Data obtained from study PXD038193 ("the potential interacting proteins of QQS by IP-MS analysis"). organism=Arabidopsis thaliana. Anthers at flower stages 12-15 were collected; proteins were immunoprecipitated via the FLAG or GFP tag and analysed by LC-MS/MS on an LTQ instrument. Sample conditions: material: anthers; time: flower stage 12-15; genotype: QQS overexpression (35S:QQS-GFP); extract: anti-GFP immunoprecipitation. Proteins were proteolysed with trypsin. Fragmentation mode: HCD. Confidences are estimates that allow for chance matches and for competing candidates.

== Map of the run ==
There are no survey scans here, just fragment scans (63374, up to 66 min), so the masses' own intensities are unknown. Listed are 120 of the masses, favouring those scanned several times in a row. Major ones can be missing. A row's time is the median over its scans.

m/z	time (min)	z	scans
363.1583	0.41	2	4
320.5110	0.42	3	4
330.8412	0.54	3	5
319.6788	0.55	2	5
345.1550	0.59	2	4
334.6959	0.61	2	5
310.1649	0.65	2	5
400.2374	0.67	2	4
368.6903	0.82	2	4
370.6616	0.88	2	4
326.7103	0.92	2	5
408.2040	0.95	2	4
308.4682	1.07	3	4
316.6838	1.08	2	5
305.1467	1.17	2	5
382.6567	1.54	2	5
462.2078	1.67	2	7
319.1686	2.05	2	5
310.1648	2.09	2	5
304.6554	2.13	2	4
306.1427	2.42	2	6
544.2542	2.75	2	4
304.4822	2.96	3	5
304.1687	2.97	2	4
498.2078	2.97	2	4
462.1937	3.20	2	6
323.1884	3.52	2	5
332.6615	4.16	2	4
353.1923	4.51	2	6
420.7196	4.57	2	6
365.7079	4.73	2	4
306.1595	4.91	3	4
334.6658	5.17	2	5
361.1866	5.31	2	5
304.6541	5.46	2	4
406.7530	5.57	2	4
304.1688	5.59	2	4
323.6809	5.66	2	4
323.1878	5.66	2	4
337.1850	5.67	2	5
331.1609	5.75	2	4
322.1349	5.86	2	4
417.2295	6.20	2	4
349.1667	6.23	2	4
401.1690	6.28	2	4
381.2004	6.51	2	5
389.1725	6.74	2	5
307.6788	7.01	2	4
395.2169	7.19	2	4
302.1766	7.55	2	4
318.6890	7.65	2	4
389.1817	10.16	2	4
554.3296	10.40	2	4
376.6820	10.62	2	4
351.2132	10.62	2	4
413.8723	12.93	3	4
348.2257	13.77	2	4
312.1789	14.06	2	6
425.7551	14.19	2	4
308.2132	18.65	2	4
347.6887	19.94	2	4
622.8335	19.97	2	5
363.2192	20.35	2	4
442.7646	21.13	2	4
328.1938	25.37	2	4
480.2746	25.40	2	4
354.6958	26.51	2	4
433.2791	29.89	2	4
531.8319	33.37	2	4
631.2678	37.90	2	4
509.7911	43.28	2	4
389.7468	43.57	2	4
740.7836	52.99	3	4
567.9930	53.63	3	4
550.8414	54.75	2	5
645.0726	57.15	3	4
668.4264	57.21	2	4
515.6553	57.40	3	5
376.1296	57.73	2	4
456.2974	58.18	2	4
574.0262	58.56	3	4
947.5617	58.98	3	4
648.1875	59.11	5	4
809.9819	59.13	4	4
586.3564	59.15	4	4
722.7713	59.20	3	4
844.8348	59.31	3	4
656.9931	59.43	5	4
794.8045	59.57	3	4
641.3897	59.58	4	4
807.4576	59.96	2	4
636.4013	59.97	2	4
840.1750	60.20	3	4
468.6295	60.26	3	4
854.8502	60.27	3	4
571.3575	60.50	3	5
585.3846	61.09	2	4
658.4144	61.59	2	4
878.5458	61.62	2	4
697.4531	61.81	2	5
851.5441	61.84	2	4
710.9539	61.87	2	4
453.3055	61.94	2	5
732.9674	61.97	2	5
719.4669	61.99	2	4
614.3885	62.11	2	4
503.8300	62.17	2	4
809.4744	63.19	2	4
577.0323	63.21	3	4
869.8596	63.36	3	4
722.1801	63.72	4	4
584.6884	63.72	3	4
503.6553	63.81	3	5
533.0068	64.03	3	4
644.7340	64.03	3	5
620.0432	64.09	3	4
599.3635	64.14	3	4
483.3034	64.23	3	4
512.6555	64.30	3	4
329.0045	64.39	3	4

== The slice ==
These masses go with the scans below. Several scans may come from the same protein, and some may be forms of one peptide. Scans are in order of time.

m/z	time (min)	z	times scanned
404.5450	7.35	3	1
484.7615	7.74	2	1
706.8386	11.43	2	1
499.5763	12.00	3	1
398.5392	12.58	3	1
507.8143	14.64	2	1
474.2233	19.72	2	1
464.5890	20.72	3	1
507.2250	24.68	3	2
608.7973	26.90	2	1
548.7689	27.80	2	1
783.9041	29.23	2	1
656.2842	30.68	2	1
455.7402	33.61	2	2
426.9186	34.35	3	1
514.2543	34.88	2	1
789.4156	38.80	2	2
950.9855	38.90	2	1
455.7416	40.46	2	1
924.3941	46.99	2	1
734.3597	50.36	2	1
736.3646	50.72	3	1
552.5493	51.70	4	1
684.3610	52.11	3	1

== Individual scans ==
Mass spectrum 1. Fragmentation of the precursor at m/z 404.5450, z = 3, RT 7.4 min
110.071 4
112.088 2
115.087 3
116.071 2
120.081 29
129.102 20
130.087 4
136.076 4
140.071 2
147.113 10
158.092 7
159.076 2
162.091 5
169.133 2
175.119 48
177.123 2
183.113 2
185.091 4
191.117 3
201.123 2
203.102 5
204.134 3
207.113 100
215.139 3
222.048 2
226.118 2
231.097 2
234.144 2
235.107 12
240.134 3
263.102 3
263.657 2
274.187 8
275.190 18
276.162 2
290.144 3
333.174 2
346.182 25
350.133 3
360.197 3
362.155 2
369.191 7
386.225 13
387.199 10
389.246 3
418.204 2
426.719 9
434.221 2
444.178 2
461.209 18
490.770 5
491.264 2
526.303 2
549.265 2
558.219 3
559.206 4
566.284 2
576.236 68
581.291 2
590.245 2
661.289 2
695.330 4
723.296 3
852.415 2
Peptide candidates: {"TEKPNDHLTR with an M+1 precursor": "99%"}
Protein: LIM domain-containing protein PLIM2a (PLIM2A, O80839)
Peaks accounted for: 110.07: Imm-H; 112.09: Imm-R-NH3; 158.09: y1-NH3; 175.12: y1; 203.10: a2; 231.10: b2; 263.66: y4++; 276.16: y2; 369.19: y6-H2O++; 389.25: y3; 418.20: y7-NH3++; 426.72: y7++; 490.77: y8++; 526.30: y4

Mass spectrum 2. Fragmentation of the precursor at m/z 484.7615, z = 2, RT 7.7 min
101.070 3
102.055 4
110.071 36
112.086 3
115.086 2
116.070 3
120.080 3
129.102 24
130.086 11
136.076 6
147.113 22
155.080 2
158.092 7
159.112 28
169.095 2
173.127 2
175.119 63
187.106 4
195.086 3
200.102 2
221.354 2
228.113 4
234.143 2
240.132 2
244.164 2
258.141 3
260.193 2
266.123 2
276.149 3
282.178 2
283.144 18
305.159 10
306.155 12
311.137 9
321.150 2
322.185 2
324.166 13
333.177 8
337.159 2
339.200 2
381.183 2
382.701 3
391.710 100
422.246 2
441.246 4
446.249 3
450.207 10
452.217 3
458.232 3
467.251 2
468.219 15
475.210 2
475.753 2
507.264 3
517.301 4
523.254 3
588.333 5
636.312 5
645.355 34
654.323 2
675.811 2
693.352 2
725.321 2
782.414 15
Peptide candidates: {"SVHGAALGEK": "99%"}
Protein: Transketolase-1, chloroplastic (TKL-1, Q8RWV0) (or a close relative)
Peaks accounted for: 102.06: Imm-E; 110.07: Imm-H; 129.10: y1-H2O; 130.09: y1-NH3; 147.11: y1; 159.11: a2; 169.10: b2-H2O; 187.11: b2; 195.09: internal HG; 200.10: internal GAA; 258.14: y2-H2O; 266.12: internal HGA; 306.16: b3-H2O; 324.17: b3; 333.18: y3; 337.16: internal HGAA; 381.18: b4; 382.70: y8-H2O++; 391.71: y8++; 441.25: y9++; 452.22: b5; 475.75: p-H2O++; 517.30: y5; 523.25: b6; 588.33: y6; 645.36: y7; 782.41: y8

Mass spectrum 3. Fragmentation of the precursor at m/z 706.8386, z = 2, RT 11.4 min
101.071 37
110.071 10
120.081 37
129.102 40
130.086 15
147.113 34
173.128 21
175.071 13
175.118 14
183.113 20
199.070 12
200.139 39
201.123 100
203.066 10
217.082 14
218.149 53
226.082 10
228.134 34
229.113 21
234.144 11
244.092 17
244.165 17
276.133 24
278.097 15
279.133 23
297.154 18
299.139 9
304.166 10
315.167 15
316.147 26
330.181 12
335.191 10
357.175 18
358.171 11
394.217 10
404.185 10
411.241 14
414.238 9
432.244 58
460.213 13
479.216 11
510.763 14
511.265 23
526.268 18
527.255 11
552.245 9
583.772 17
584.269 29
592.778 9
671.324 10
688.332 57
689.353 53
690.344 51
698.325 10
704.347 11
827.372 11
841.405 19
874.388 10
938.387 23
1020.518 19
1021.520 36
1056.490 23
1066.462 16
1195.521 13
Peptide candidates: {"DIQSQHDELEAK": "99%"}
Protein: Nucleosome assembly protein 1;1 (NAP1;1, Q9SZI2)
Peaks accounted for: 101.07: Imm-Q; 110.07: Imm-H; 129.10: y1-H2O; 130.09: y1-NH3; 147.11: y1; 200.14: y2-H2O; 201.12: a2; 218.15: y2; 357.18: b3; 583.77: y10-H2O++; 584.27: y10-NH3++; 592.78: y10++; 698.33: p-NH3++; 704.35: y6; 841.41: y7; 1056.49: y9; 1066.46: b9; 1195.52: b10

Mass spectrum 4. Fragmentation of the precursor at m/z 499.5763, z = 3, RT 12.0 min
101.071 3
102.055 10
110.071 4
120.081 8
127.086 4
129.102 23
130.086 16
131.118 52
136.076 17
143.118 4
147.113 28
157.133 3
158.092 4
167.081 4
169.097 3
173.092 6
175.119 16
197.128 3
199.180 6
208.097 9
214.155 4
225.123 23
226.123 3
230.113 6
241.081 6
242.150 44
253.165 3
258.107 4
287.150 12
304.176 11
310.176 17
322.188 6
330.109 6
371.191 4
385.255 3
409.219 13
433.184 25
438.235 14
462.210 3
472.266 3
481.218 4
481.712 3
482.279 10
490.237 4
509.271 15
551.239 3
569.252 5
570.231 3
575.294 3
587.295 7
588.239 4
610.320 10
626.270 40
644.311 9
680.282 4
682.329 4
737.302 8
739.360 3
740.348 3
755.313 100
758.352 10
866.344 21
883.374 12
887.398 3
Peptide candidates: {"FRPADGNETAGAYK": "99%"}
Protein: Transketolase-1, chloroplastic (TKL-1, Q8RWV0) (or a close relative)
Peaks accounted for: 102.06: Imm-E; 120.08: Imm-F; 129.10: y1-H2O; 130.09: y1-NH3; 136.08: Imm-Y; 147.11: y1; 230.11: internal TAG; 287.15: b2-NH3; 304.18: b2; 310.18: y2; 438.24: y4; 472.27: b4; 509.27: y5; 587.30: b5; 610.32: y6; 644.31: b6; 739.36: y7; 740.35: b7-H2O; 758.35: b7; 887.40: b8

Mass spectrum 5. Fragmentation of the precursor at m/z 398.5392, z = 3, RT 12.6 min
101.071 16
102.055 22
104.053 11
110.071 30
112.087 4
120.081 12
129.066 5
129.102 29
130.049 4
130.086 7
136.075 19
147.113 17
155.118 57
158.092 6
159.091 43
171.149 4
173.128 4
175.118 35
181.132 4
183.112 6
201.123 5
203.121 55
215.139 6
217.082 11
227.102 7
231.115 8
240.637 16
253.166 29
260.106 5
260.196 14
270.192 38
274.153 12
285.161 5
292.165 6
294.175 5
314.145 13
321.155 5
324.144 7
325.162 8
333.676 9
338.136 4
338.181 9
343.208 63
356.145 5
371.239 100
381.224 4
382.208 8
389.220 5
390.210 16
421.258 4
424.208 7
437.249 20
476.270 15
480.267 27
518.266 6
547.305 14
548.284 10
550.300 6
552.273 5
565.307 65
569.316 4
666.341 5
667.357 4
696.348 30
Peptide candidates: {"KYPEEASELK": "90%"}
Protein: Transketolase-1, chloroplastic (TKL-1, Q8RWV0)
Peaks accounted for: 102.06: Imm-E; 129.10: y1-H2O; 130.09: y1-NH3; 136.08: Imm-Y; 147.11: y1; 260.20: y2; 274.15: y5++; 292.17: b2; 389.22: b3; 476.27: y4; 518.27: b4; 547.31: y5

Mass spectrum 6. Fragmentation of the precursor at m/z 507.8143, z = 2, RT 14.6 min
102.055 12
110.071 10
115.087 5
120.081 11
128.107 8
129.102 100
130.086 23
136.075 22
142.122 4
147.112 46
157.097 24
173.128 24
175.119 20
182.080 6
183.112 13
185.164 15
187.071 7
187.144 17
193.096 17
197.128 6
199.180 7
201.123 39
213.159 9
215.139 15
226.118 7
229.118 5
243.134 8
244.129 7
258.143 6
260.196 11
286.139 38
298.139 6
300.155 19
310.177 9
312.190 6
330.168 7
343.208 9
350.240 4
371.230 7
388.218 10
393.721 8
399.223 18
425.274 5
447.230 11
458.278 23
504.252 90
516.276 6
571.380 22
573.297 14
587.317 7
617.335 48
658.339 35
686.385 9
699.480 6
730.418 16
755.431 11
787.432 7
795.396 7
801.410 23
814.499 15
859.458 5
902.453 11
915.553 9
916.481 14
Peptide candidates: {"VTDKPTLIK": "99%"}
Protein: Transketolase-1, chloroplastic (TKL-1, Q8RWV0) (or a close relative)
Peaks accounted for: 129.10: y1-H2O; 130.09: y1-NH3; 147.11: y1; 173.13: a2; 183.11: b2-H2O; 201.12: b2; 260.20: y2; 298.14: b3-H2O; 312.19: internal PTL; 350.24: y6++; 425.27: internal PTLI; 458.28: y8++; 571.38: y5; 699.48: y6; 755.43: b7; 814.50: y7; 915.55: y8

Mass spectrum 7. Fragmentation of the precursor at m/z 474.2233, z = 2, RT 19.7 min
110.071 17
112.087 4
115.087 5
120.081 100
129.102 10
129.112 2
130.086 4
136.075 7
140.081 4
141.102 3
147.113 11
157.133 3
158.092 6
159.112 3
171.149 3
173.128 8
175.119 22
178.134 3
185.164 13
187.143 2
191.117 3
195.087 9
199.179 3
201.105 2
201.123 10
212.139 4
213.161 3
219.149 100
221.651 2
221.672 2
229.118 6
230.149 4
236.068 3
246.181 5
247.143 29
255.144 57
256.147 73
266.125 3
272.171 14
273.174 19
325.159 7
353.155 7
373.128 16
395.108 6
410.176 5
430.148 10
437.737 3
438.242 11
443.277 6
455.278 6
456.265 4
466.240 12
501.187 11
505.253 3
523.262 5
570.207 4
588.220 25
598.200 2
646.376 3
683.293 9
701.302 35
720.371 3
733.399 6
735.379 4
Peptide candidates: {"FVLSAGHGC[Carbamidomethyl]": "99%"}
Protein: Transketolase-1, chloroplastic (TKL-1, Q8RWV0) (or a close relative)
Peaks accounted for: 110.07: Imm-H; 120.08: Imm-F; 173.13: internal LS-CO; 185.16: internal VL-CO; 195.09: internal GH; 201.12: internal LS; 213.16: internal VL; 219.15: a2; 236.07: y2; 247.14: b2; 266.13: internal AGH; 353.16: internal SAGH; 373.13: y3; 430.15: y4; 501.19: y5; 570.21: y6-H2O; 588.22: y6; 683.29: y7-H2O; 701.30: y7

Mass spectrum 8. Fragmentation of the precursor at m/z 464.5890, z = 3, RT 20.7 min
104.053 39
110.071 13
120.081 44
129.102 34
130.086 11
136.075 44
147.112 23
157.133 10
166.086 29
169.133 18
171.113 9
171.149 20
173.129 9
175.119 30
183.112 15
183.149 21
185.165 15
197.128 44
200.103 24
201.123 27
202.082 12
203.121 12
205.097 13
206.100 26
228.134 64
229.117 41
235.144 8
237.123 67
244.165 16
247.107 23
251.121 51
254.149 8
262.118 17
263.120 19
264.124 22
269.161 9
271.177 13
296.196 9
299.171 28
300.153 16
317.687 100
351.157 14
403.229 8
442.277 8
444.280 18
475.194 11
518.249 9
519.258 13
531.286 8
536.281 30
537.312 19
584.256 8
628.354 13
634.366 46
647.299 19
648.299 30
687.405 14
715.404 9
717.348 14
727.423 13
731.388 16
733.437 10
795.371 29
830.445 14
Peptide candidates: {"QYSNVLDKPLSK": "90%"}
Protein: Trafficking protein particle complex subunit (TRAPPC5, Q9FGU1)
Peaks accounted for: 129.10: y1-H2O; 130.09: y1-NH3; 136.08: Imm-Y; 147.11: y1; 444.28: y4; 475.19: b4-H2O; 687.41: y6
Probable second peptide in the scan: AQVWVAPR, charge 2, m/z 463.76; its peaks: 175.12: y1; 200.10: b2; 299.17: b3; 442.28: y4; 628.35: y5; 727.42: y6

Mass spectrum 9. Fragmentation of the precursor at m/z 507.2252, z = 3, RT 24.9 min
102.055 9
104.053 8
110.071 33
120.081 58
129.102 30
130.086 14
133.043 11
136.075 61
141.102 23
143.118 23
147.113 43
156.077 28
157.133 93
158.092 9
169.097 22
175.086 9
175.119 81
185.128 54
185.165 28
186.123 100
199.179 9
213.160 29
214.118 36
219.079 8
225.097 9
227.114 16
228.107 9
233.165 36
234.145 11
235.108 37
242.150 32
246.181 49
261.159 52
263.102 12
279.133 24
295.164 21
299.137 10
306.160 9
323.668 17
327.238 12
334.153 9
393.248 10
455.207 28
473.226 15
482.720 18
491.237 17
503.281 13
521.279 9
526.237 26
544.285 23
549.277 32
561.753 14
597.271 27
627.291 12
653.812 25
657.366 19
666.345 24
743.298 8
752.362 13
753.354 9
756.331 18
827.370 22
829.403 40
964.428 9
Peptide candidates: {"SGHPGLPMGC[Carbamidomethyl]APMAH": "85%"}
Protein: Transketolase-1, chloroplastic (TKL-1, Q8RWV0)
Peaks accounted for: 104.05: Imm-M; 110.07: Imm-H; 133.04: Imm-C(cam); 156.08: y1; 227.11: y2; 228.11: y4++; 323.67: b7++; 455.21: y4; 521.28: a6; 526.24: y5; 549.28: b6; 743.30: y7

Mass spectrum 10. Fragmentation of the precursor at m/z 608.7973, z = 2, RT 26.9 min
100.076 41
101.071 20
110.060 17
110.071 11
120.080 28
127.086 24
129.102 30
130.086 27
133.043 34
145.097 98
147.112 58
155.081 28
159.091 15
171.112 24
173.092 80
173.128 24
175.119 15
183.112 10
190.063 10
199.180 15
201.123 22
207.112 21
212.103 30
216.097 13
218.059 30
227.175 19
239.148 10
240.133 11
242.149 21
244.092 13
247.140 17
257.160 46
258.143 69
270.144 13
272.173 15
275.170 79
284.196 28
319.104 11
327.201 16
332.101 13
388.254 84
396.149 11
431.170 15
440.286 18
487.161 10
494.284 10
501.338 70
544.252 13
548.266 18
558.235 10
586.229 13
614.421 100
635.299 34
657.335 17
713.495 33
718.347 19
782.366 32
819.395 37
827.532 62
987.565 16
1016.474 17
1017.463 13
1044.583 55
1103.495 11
Peptide candidates: {"LSSFFSGTQDK": "65%", "LSSFFSGTDQK": "35%"}
Protein: LIM domain-containing protein PLIM2a (PLIM2A, O80839) (or a close relative), if the peptide is right
Peaks accounted for (first sequence): 101.07: Imm-Q; 120.08: Imm-F; 129.10: y1-H2O; 130.09: y1-NH3; 147.11: y1; 173.13: a2; 183.11: b2-H2O; 201.12: b2; 270.14: b3-H2O; 548.27: y5; 635.30: y6; 782.37: y7; 1016.47: y9; 1103.50: y10

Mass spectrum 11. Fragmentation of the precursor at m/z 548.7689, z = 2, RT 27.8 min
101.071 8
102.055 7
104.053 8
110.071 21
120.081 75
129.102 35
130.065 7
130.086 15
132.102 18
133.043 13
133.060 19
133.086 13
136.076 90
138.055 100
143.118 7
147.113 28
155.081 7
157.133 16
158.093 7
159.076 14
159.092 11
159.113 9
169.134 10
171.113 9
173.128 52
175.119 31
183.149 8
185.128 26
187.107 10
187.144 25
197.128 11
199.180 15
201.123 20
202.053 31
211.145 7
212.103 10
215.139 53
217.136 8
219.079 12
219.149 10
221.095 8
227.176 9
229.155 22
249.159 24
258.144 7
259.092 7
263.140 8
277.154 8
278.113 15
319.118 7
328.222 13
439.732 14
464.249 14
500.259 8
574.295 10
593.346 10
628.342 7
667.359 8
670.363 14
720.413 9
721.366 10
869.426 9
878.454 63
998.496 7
Peptide candidates: {"AM[Oxidation]PNTLMFR": "30%"}
Protein: Transketolase-1, chloroplastic (TKL-1, Q8RWV0), if the peptide is right
Peaks accounted for: 104.05: Imm-M; 120.08: Imm-F; 155.08: b2-CH4SO; 158.09: y1-NH3; 175.12: y1; 219.08: b2; 439.73: y7++; 667.36: y5; 878.45: y7

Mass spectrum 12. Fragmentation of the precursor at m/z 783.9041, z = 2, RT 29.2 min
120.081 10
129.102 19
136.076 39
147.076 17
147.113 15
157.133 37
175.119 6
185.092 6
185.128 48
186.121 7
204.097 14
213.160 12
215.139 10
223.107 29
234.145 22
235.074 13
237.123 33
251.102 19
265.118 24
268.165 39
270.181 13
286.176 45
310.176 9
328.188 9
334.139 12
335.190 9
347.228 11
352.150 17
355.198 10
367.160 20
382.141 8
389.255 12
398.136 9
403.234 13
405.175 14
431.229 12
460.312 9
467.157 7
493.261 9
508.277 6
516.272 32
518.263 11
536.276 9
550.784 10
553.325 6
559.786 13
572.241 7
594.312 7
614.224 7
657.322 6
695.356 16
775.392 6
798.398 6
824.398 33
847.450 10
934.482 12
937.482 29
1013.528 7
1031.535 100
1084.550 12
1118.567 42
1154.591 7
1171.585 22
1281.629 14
Peptide candidates: {"ALTYSPSGNSELLSK": "99%"}
Protein: SH3 domain-containing protein (TASH3, F4IL68)
Peaks accounted for: 129.10: y1-H2O; 136.08: Imm-Y; 147.11: y1; 157.13: a2; 185.09: internal SP; 185.13: b2; 215.14: internal LT; 223.11: internal YS-CO; 234.15: y2; 237.12: internal TY-CO; 251.10: internal YS; 265.12: internal TY; 268.17: b3-H2O; 286.18: b3; 334.14: internal TYS-H2O; 347.23: y3; 352.15: internal TYS; 431.23: b4-H2O; 460.31: y4; 508.28: a5; 516.27: y10++; 518.26: b5-H2O; 536.28: b5; 550.78: y11-H2O++; 559.79: y11++; 775.39: p-NH3++; 847.45: y8; 934.48: y9; 1013.53: y10-H2O; 1031.54: y10; 1118.57: y11; 1281.63: y12

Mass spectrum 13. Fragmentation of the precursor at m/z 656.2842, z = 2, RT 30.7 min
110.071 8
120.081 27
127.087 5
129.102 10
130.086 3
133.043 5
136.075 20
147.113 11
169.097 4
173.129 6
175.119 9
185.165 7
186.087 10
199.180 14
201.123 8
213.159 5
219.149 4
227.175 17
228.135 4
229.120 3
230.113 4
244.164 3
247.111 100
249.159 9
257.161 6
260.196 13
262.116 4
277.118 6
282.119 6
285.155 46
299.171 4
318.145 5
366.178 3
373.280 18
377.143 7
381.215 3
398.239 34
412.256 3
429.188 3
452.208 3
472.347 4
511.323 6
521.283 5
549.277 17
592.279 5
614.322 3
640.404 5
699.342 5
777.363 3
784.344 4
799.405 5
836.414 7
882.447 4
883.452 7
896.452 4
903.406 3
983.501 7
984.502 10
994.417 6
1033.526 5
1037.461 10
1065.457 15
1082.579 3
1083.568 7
Relative to scan 9, this peptide measures about 208.10 Da lighter. Shared peaks include scan 9's b6. Shifted by that mass: scan 9's y4 to 247.11 (y2 here), y5 to 318.15 (y3 here).
Peptide candidates: {"SGHPGLPMGC[Carbamidomethyl]APM": "70%"}
Protein: Transketolase-1, chloroplastic (TKL-1, Q8RWV0) (or a close relative), if the peptide is right
Peaks accounted for: 110.07: Imm-H; 133.04: Imm-C(cam); 247.11: y2; 282.12: b3; 318.15: y3; 521.28: a6; 549.28: b6; 777.36: b8; 994.42: b10; 1037.46: a11; 1065.46: b11

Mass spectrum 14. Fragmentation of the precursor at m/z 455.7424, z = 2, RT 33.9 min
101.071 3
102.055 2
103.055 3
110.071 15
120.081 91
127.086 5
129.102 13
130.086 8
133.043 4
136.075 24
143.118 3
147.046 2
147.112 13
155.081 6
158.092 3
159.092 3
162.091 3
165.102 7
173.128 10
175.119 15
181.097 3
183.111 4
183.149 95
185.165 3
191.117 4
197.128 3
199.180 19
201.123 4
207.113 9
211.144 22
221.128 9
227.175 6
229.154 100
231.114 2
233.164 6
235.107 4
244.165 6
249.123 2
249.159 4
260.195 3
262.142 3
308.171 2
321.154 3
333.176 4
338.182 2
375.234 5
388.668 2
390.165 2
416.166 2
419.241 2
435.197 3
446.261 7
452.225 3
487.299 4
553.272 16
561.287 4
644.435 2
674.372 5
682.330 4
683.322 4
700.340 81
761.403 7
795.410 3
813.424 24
Peptide candidates: {"PIFTNYR": "99%"}
Protein: Myrosinase-binding protein 2 (F-ATMBP, Q9SAV1) (or a close relative)
Peaks accounted for: 120.08: Imm-F; 136.08: Imm-Y; 158.09: y1-NH3; 175.12: y1; 183.15: a2; 211.14: b2; 221.13: internal FT-CO; 231.11: internal FT-H2O; 249.12: internal FT; 321.15: y2-NH3; 338.18: y2; 435.20: y3-NH3; 452.23: y3; 553.27: y4; 682.33: y5-H2O; 700.34: y5; 795.41: y6-H2O; 813.42: y6

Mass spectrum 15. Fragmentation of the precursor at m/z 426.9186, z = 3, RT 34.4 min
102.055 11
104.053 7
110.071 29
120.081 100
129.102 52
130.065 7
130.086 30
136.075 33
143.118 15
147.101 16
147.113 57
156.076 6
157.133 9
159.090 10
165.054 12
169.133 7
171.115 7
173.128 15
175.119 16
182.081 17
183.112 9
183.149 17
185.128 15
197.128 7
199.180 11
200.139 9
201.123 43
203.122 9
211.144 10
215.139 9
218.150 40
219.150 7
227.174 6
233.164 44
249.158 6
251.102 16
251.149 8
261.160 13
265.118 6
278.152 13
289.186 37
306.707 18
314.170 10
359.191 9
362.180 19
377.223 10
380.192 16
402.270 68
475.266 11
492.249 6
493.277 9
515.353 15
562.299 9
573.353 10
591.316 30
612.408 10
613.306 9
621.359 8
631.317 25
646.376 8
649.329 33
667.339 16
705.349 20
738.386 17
Peptide candidates: {"ELHISSPILAAK": "99%"}
Protein: BTB/POZ domain-containing protein POB1 (POB1, Q9FPW6) (or a close relative)
Peaks accounted for: 102.06: a1; 110.07: Imm-H; 129.10: y1-H2O; 130.09: y1-NH3; 147.11: y1; 157.13: internal LA-CO; 183.15: internal PI-CO; 185.13: internal LA; 199.18: internal IL-CO; 200.14: y2-H2O; 201.12: y2-NH3; 211.14: internal PI; 215.14: a2; 218.15: y2; 227.17: internal IL; 251.15: internal LH; 289.19: y3; 306.71: y6++; 362.18: b3-H2O; 380.19: b3; 402.27: y4; 475.27: b4-H2O; 493.28: b4; 515.35: y5; 562.30: b5-H2O; 612.41: y6; 649.33: b6-H2O; 667.34: b6

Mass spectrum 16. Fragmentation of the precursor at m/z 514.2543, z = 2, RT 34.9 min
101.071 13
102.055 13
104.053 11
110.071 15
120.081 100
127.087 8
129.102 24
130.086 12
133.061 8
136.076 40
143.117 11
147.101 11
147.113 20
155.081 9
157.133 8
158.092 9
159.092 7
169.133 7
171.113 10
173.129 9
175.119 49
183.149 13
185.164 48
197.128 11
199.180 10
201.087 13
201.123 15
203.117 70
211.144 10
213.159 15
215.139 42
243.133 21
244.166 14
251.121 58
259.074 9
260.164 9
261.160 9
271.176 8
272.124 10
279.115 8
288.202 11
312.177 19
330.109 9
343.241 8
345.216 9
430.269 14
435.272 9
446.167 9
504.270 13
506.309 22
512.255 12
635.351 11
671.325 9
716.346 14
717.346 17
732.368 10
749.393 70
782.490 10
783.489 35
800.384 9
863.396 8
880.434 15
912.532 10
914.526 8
Peptide candidates: {"FMNEAFLR": "99%"}
Protein: Protein ACCUMULATION AND REPLICATION OF CHLOROPLASTS 6, chloroplastic (ARC6, Q9FIG9)
Peaks accounted for: 102.06: Imm-E; 104.05: Imm-M; 120.08: Imm-F; 158.09: y1-NH3; 175.12: y1; 251.12: a2; 271.18: y2-NH3; 279.12: b2; 288.20: y2; 435.27: y3; 446.17: internal MNEA; 506.31: y4; 635.35: y5; 732.37: y6-NH3; 749.39: y6; 880.43: y7

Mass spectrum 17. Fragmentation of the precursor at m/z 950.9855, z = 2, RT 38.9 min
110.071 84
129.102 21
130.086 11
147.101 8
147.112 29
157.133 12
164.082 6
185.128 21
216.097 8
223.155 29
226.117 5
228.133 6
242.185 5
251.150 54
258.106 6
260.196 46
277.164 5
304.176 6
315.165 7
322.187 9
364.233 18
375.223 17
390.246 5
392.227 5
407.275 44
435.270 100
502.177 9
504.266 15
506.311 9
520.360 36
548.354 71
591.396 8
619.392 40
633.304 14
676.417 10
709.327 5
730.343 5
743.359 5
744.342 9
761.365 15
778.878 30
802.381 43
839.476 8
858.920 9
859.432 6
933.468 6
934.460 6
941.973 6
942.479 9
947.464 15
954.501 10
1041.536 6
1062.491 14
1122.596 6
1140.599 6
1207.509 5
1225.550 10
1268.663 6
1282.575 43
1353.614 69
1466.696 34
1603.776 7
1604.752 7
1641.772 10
Peptide candidates: {"ALLHLAGYDSVQEEDLK": "99%"}
Protein: Transketolase-1, chloroplastic (TKL-1, Q8RWV0)
Peaks accounted for: 110.07: Imm-H; 129.10: y1-H2O; 130.09: y1-NH3; 147.11: y1; 157.13: a2; 185.13: b2; 223.16: internal LH-CO; 228.13: internal VQ; 242.19: y2-H2O; 251.15: internal LH; 258.11: internal QE; 260.20: y2; 315.17: internal SVQ; 322.19: internal HLA; 364.23: internal LLH; 375.22: y3; 407.28: a4; 435.27: b4; 502.18: internal QEED; 504.27: y4; 520.36: a5; 548.35: b5; 591.40: a6; 619.39: b6; 633.30: y5; 676.42: b7; 743.36: y6-H2O; 744.34: y6-NH3; 761.37: y6; 802.38: y14++; 839.48: b8; 858.92: y15++; 941.97: p-H2O++; 942.48: p-NH3++; 947.46: y8; 954.50: b9; 1041.54: b10; 1062.49: y9; 1122.60: b11-H2O; 1140.60: b11; 1225.55: y10; 1268.66: b12; 1282.58: y11; 1353.61: y12; 1466.70: y13; 1641.77: b15

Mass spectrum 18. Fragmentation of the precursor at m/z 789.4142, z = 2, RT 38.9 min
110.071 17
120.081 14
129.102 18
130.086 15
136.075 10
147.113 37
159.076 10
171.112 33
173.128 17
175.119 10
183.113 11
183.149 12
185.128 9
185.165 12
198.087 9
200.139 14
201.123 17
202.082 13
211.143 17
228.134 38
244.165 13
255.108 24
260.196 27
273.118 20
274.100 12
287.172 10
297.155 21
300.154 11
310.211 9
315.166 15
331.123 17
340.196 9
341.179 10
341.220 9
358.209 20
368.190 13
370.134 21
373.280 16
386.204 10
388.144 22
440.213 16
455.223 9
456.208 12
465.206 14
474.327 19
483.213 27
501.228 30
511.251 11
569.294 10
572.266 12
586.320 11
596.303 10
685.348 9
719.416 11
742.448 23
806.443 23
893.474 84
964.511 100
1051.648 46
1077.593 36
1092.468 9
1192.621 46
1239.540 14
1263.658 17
Peptide candidates: {"LGGSADLASSNMTLLK": "99%"}
Protein: Transketolase-1, chloroplastic (TKL-1, Q8RWV0)
Peaks accounted for: 129.10: y1-H2O; 130.09: y1-NH3; 147.11: y1; 159.08: internal SA; 171.11: b2; 185.13: internal LA; 200.14: a3; 202.08: internal SN; 228.13: b3; 260.20: y2; 273.12: internal GGSA; 287.17: a4; 297.16: b4-H2O; 300.15: internal ADL; 315.17: b4; 331.12: internal GSAD; 358.21: a5; 368.19: b5-H2O; 373.28: y3; 386.20: b5; 474.33: y4; 483.21: b6-H2O; 501.23: b6; 596.30: b7-H2O; 685.35: b8; 719.42: y6; 806.44: y7; 893.47: y8; 964.51: y9; 1077.59: y10; 1192.62: y11; 1263.66: y12

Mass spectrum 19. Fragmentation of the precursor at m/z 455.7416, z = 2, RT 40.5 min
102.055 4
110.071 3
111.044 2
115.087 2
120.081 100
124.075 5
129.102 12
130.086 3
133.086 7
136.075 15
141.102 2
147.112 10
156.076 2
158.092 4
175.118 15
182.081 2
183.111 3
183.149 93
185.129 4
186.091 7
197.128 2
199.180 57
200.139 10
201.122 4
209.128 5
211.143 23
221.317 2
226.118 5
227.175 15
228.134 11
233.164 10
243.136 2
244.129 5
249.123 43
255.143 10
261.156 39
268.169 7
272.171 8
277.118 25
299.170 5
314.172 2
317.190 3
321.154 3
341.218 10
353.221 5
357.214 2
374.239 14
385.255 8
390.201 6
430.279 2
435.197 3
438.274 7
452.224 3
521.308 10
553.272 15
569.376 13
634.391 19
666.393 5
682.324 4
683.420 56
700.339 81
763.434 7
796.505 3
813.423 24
Same precursor as scan 14, but 7 min later. Shared peaks include that scan's b2, y1, y3, y4, y5 and y6.
Peptide candidates: {"PIFTNYR": "99%"}
Protein: Myrosinase-binding protein 2 (F-ATMBP, Q9SAV1) (or a close relative)
Peaks accounted for: 120.08: Imm-F; 136.08: Imm-Y; 158.09: y1-NH3; 175.12: y1; 183.15: a2; 211.14: b2; 233.16: internal IF-CO; 249.12: internal FT; 261.16: internal IF; 321.15: y2-NH3; 435.20: y3-NH3; 452.22: y3; 553.27: y4; 682.32: y5-H2O; 700.34: y5; 813.42: y6

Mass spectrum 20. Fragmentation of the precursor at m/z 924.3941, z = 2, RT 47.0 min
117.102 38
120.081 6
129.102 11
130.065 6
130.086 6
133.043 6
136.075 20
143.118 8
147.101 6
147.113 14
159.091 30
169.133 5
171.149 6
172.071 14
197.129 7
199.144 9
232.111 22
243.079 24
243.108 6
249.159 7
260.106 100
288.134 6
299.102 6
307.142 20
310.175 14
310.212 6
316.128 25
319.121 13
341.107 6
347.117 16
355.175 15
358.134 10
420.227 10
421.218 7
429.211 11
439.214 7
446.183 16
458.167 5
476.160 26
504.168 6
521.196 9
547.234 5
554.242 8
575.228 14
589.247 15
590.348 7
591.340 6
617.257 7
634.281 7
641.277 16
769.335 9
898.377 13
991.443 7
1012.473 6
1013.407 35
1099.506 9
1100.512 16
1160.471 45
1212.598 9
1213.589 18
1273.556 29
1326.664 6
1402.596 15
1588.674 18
Peptide candidates: {"VC[Carbamidomethyl]WELFDEQSDEYK": "99%"}
Protein: Transketolase-1, chloroplastic (TKL-1, Q8RWV0)
Peaks accounted for: 120.08: Imm-F; 129.10: y1-H2O; 130.09: y1-NH3; 133.04: Imm-C(cam); 136.08: Imm-Y; 147.11: y1; 159.09: Imm-W; 232.11: a2; 260.11: b2; 288.13: internal WE-CO; 310.18: y2; 316.13: internal WE; 319.12: internal C[Carbamidomethyl]W-CO; 347.12: internal C[Carbamidomethyl]W; 429.21: internal WEL; 439.21: y3; 446.18: b3; 476.16: internal C[Carbamidomethyl]WE; 547.23: a4; 554.24: y4; 575.23: b4; 641.28: y5; 769.34: y6; 898.38: y7; 1013.41: y8; 1160.47: y9; 1273.56: y10; 1402.60: y11; 1588.67: y12

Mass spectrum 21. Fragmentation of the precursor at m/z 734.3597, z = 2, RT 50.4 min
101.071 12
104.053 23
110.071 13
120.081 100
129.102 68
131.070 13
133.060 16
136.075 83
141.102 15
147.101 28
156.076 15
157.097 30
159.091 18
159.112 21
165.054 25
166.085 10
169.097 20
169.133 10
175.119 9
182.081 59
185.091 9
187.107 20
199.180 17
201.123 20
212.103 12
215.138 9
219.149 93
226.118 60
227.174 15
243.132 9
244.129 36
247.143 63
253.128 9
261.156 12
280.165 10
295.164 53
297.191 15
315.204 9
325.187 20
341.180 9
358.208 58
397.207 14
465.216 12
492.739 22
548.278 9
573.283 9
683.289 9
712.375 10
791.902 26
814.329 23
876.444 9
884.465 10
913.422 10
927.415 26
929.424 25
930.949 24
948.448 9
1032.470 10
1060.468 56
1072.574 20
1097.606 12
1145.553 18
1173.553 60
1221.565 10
Peptide candidates: {"FVLSAGHGC[Carbamidomethyl]MLLY": "99%"}
Protein: Transketolase-1, chloroplastic (TKL-1, Q8RWV0)
Peaks accounted for: 104.05: Imm-M; 110.07: Imm-H; 120.08: Imm-F; 136.08: Imm-Y; 182.08: y1; 199.18: internal LL-CO; 201.12: internal LS; 219.15: a2; 227.17: internal LL; 247.14: b2; 295.16: y2; 465.22: b9++; 712.38: b7; 929.42: b9; 1032.47: a10; 1060.47: b10; 1145.55: a11; 1173.55: b11; 1221.57: y11

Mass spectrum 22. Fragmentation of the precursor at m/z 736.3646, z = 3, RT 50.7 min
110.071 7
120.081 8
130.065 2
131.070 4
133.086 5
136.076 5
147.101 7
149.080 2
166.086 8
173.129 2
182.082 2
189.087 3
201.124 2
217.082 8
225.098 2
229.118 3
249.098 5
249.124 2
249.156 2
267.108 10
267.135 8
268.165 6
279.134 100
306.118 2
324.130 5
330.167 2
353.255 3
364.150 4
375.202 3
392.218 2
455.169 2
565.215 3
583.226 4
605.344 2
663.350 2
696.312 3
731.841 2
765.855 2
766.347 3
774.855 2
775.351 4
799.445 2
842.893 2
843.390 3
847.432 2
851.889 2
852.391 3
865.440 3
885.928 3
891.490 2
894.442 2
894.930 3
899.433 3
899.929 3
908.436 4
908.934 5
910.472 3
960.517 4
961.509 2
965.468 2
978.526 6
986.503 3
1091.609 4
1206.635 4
Peptide candidates: {"EHGMGAIC[Carbamidomethyl]NGIALHSPGLIPY": "99%"}
Protein: Transketolase-1, chloroplastic (TKL-1, Q8RWV0)
Peaks accounted for: 110.07: Imm-H; 136.08: Imm-Y; 182.08: y1; 225.10: internal HS; 249.10: b2-H2O; 267.11: b2; 268.17: internal PGL; 279.13: y2; 306.12: b3-H2O; 324.13: b3; 392.22: y3; 455.17: b4; 565.22: b6-H2O; 583.23: b6; 696.31: b7; 765.86: b15-H2O++; 766.35: b15-NH3++; 774.86: b15++; 775.35: b15++ iso1; 842.89: b17-H2O++; 843.39: b17-NH3++; 851.89: b17++; 852.39: b17++ iso1; 899.43: b18-H2O++; 899.93: b18-NH3++; 908.44: b18++; 908.93: b18++ iso1

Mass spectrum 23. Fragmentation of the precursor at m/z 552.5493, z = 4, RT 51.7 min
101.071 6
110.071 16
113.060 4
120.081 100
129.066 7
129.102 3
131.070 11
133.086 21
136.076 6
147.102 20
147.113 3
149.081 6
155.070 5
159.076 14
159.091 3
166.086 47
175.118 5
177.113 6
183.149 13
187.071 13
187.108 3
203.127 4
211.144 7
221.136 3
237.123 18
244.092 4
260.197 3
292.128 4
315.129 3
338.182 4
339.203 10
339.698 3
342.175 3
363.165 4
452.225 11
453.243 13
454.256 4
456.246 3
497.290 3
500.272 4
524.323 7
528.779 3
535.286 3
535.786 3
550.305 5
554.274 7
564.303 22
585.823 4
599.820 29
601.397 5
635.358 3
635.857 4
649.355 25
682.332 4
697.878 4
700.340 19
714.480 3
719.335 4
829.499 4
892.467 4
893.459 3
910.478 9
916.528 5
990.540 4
Relative to scan 14, the neutral mass is about 1296.70 Da heavier. The peaks in common include scan 14's y1, y2, y3 and y5.
Peptide candidates: {"AGDLVHQIGVHAVPIFTNYR": "99%"}
Protein: Myrosinase-binding protein 2 (F-ATMBP, Q9SAV1) (or a close relative)
Peaks accounted for: 101.07: a2; 110.07: Imm-H; 120.08: Imm-F; 129.07: b2; 136.08: Imm-Y; 175.12: y1; 183.15: internal PI-CO; 211.14: internal PI; 244.09: b3; 338.18: y2; 363.17: internal FTN; 452.23: y3; 456.25: b5; 564.30: b11++; 599.82: b12++; 649.36: b13++; 682.33: y5-H2O; 697.88: b14++; 700.34: y5; 892.47: y7-H2O; 893.46: y7-NH3; 910.48: y7; 990.54: b10

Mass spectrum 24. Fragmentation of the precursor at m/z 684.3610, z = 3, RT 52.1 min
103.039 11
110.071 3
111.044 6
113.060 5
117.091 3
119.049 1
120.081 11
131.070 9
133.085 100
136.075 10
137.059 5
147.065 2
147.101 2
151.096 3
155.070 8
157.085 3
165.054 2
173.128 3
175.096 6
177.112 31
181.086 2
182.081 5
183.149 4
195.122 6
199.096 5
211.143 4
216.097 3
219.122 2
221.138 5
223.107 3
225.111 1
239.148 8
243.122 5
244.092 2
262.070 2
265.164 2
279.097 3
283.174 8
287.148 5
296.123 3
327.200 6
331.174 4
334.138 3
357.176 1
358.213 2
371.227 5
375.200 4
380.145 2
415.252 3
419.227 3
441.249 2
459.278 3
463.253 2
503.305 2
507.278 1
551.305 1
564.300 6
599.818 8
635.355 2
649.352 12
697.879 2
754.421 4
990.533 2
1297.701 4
Against scan 23, the neutral mass is about 156.11 Da lighter. Shared peaks include that scan's b3, b10, b11++, b12++, b13++ and b14++. Shifted by that mass: that scan's y2 to 182.08 (y1 here), y3 to 296.12 (y2 here).
Peptide candidates: {"AGDLVHQIGVHAVPIFTNY": "99%"}
Protein: Myrosinase-binding protein 2 (F-ATMBP, Q9SAV1) (or a close relative)
Peaks accounted for: 110.07: Imm-H; 120.08: Imm-F; 136.08: Imm-Y; 182.08: y1; 216.10: a3; 244.09: b3; 279.10: y2-NH3; 296.12: y2; 357.18: b4; 358.21: internal PIF; 380.15: y3-NH3; 564.30: b11++; 599.82: b12++; 649.35: b13++; 697.88: b14++; 754.42: b15++; 990.53: b10; 1297.70: b13

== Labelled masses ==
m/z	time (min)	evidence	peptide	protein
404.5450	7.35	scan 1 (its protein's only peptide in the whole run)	TEKPNDHLTR with an M+1 precursor	PLIM2A (rests on one peptide)
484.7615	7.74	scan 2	SVHGAALGEK	TKL-1 (or a close relative)
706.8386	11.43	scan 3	DIQSQHDELEAK	NAP1;1
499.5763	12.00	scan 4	FRPADGNETAGAYK	TKL-1 (or a close relative)
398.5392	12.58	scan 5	KYPEEASELK	TKL-1
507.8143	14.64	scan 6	VTDKPTLIK	TKL-1 (or a close relative)
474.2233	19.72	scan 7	FVLSAGHGC[Carbamidomethyl]	TKL-1 (or a close relative)
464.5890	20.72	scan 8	QYSNVLDKPLSK	TRAPPC5
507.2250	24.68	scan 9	SGHPGLPMGC[Carbamidomethyl]APMAH	TKL-1
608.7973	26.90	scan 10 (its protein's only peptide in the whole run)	LSSFFSGTQDK (uncertain)	PLIM2A (or a close relative), if the peptide is right (rests on one peptide)
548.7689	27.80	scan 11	AM[Oxidation]PNTLMFR (only a guess)	TKL-1, if the peptide is right
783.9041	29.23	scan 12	ALTYSPSGNSELLSK	TASH3
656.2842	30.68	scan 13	SGHPGLPMGC[Carbamidomethyl]APM (uncertain)	TKL-1 (or a close relative), if the peptide is right
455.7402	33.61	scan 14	PIFTNYR	F-ATMBP (or a close relative)
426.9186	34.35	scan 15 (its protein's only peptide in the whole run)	ELHISSPILAAK	POB1 (or a close relative) (rests on one peptide)
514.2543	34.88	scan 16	FMNEAFLR	ARC6
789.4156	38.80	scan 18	LGGSADLASSNMTLLK	TKL-1
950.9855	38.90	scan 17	ALLHLAGYDSVQEEDLK	TKL-1
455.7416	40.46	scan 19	PIFTNYR	F-ATMBP (or a close relative)
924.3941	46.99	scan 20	VC[Carbamidomethyl]WELFDEQSDEYK	TKL-1
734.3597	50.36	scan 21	FVLSAGHGC[Carbamidomethyl]MLLY	TKL-1
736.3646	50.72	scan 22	EHGMGAIC[Carbamidomethyl]NGIALHSPGLIPY	TKL-1
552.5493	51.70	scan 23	AGDLVHQIGVHAVPIFTNYR	F-ATMBP (or a close relative)
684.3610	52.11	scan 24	AGDLVHQIGVHAVPIFTNY	F-ATMBP (or a close relative)

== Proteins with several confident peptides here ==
- Scans 2, 4, 5, 6, 7, 9, 17, 18, 20, 21 and 22: 11 peptides of Transketolase-1, chloroplastic (TKL-1, Q8RWV0). These scans cover residues 101-115, 137-166, 313-321, 338-347, 397-406, 452-467, 488-508, 569-582 and 662-675 of its 741 residues. 4 of the peptides could also come from a close relative. Scans 11 and 13 may belong here too.
- Scans 14, 19, 23 and 24: 3 peptides of Myrosinase-binding protein 2 (F-ATMBP, Q9SAV1). These scans cover residues 620-639 of its 642 residues. Each could also come from a close relative.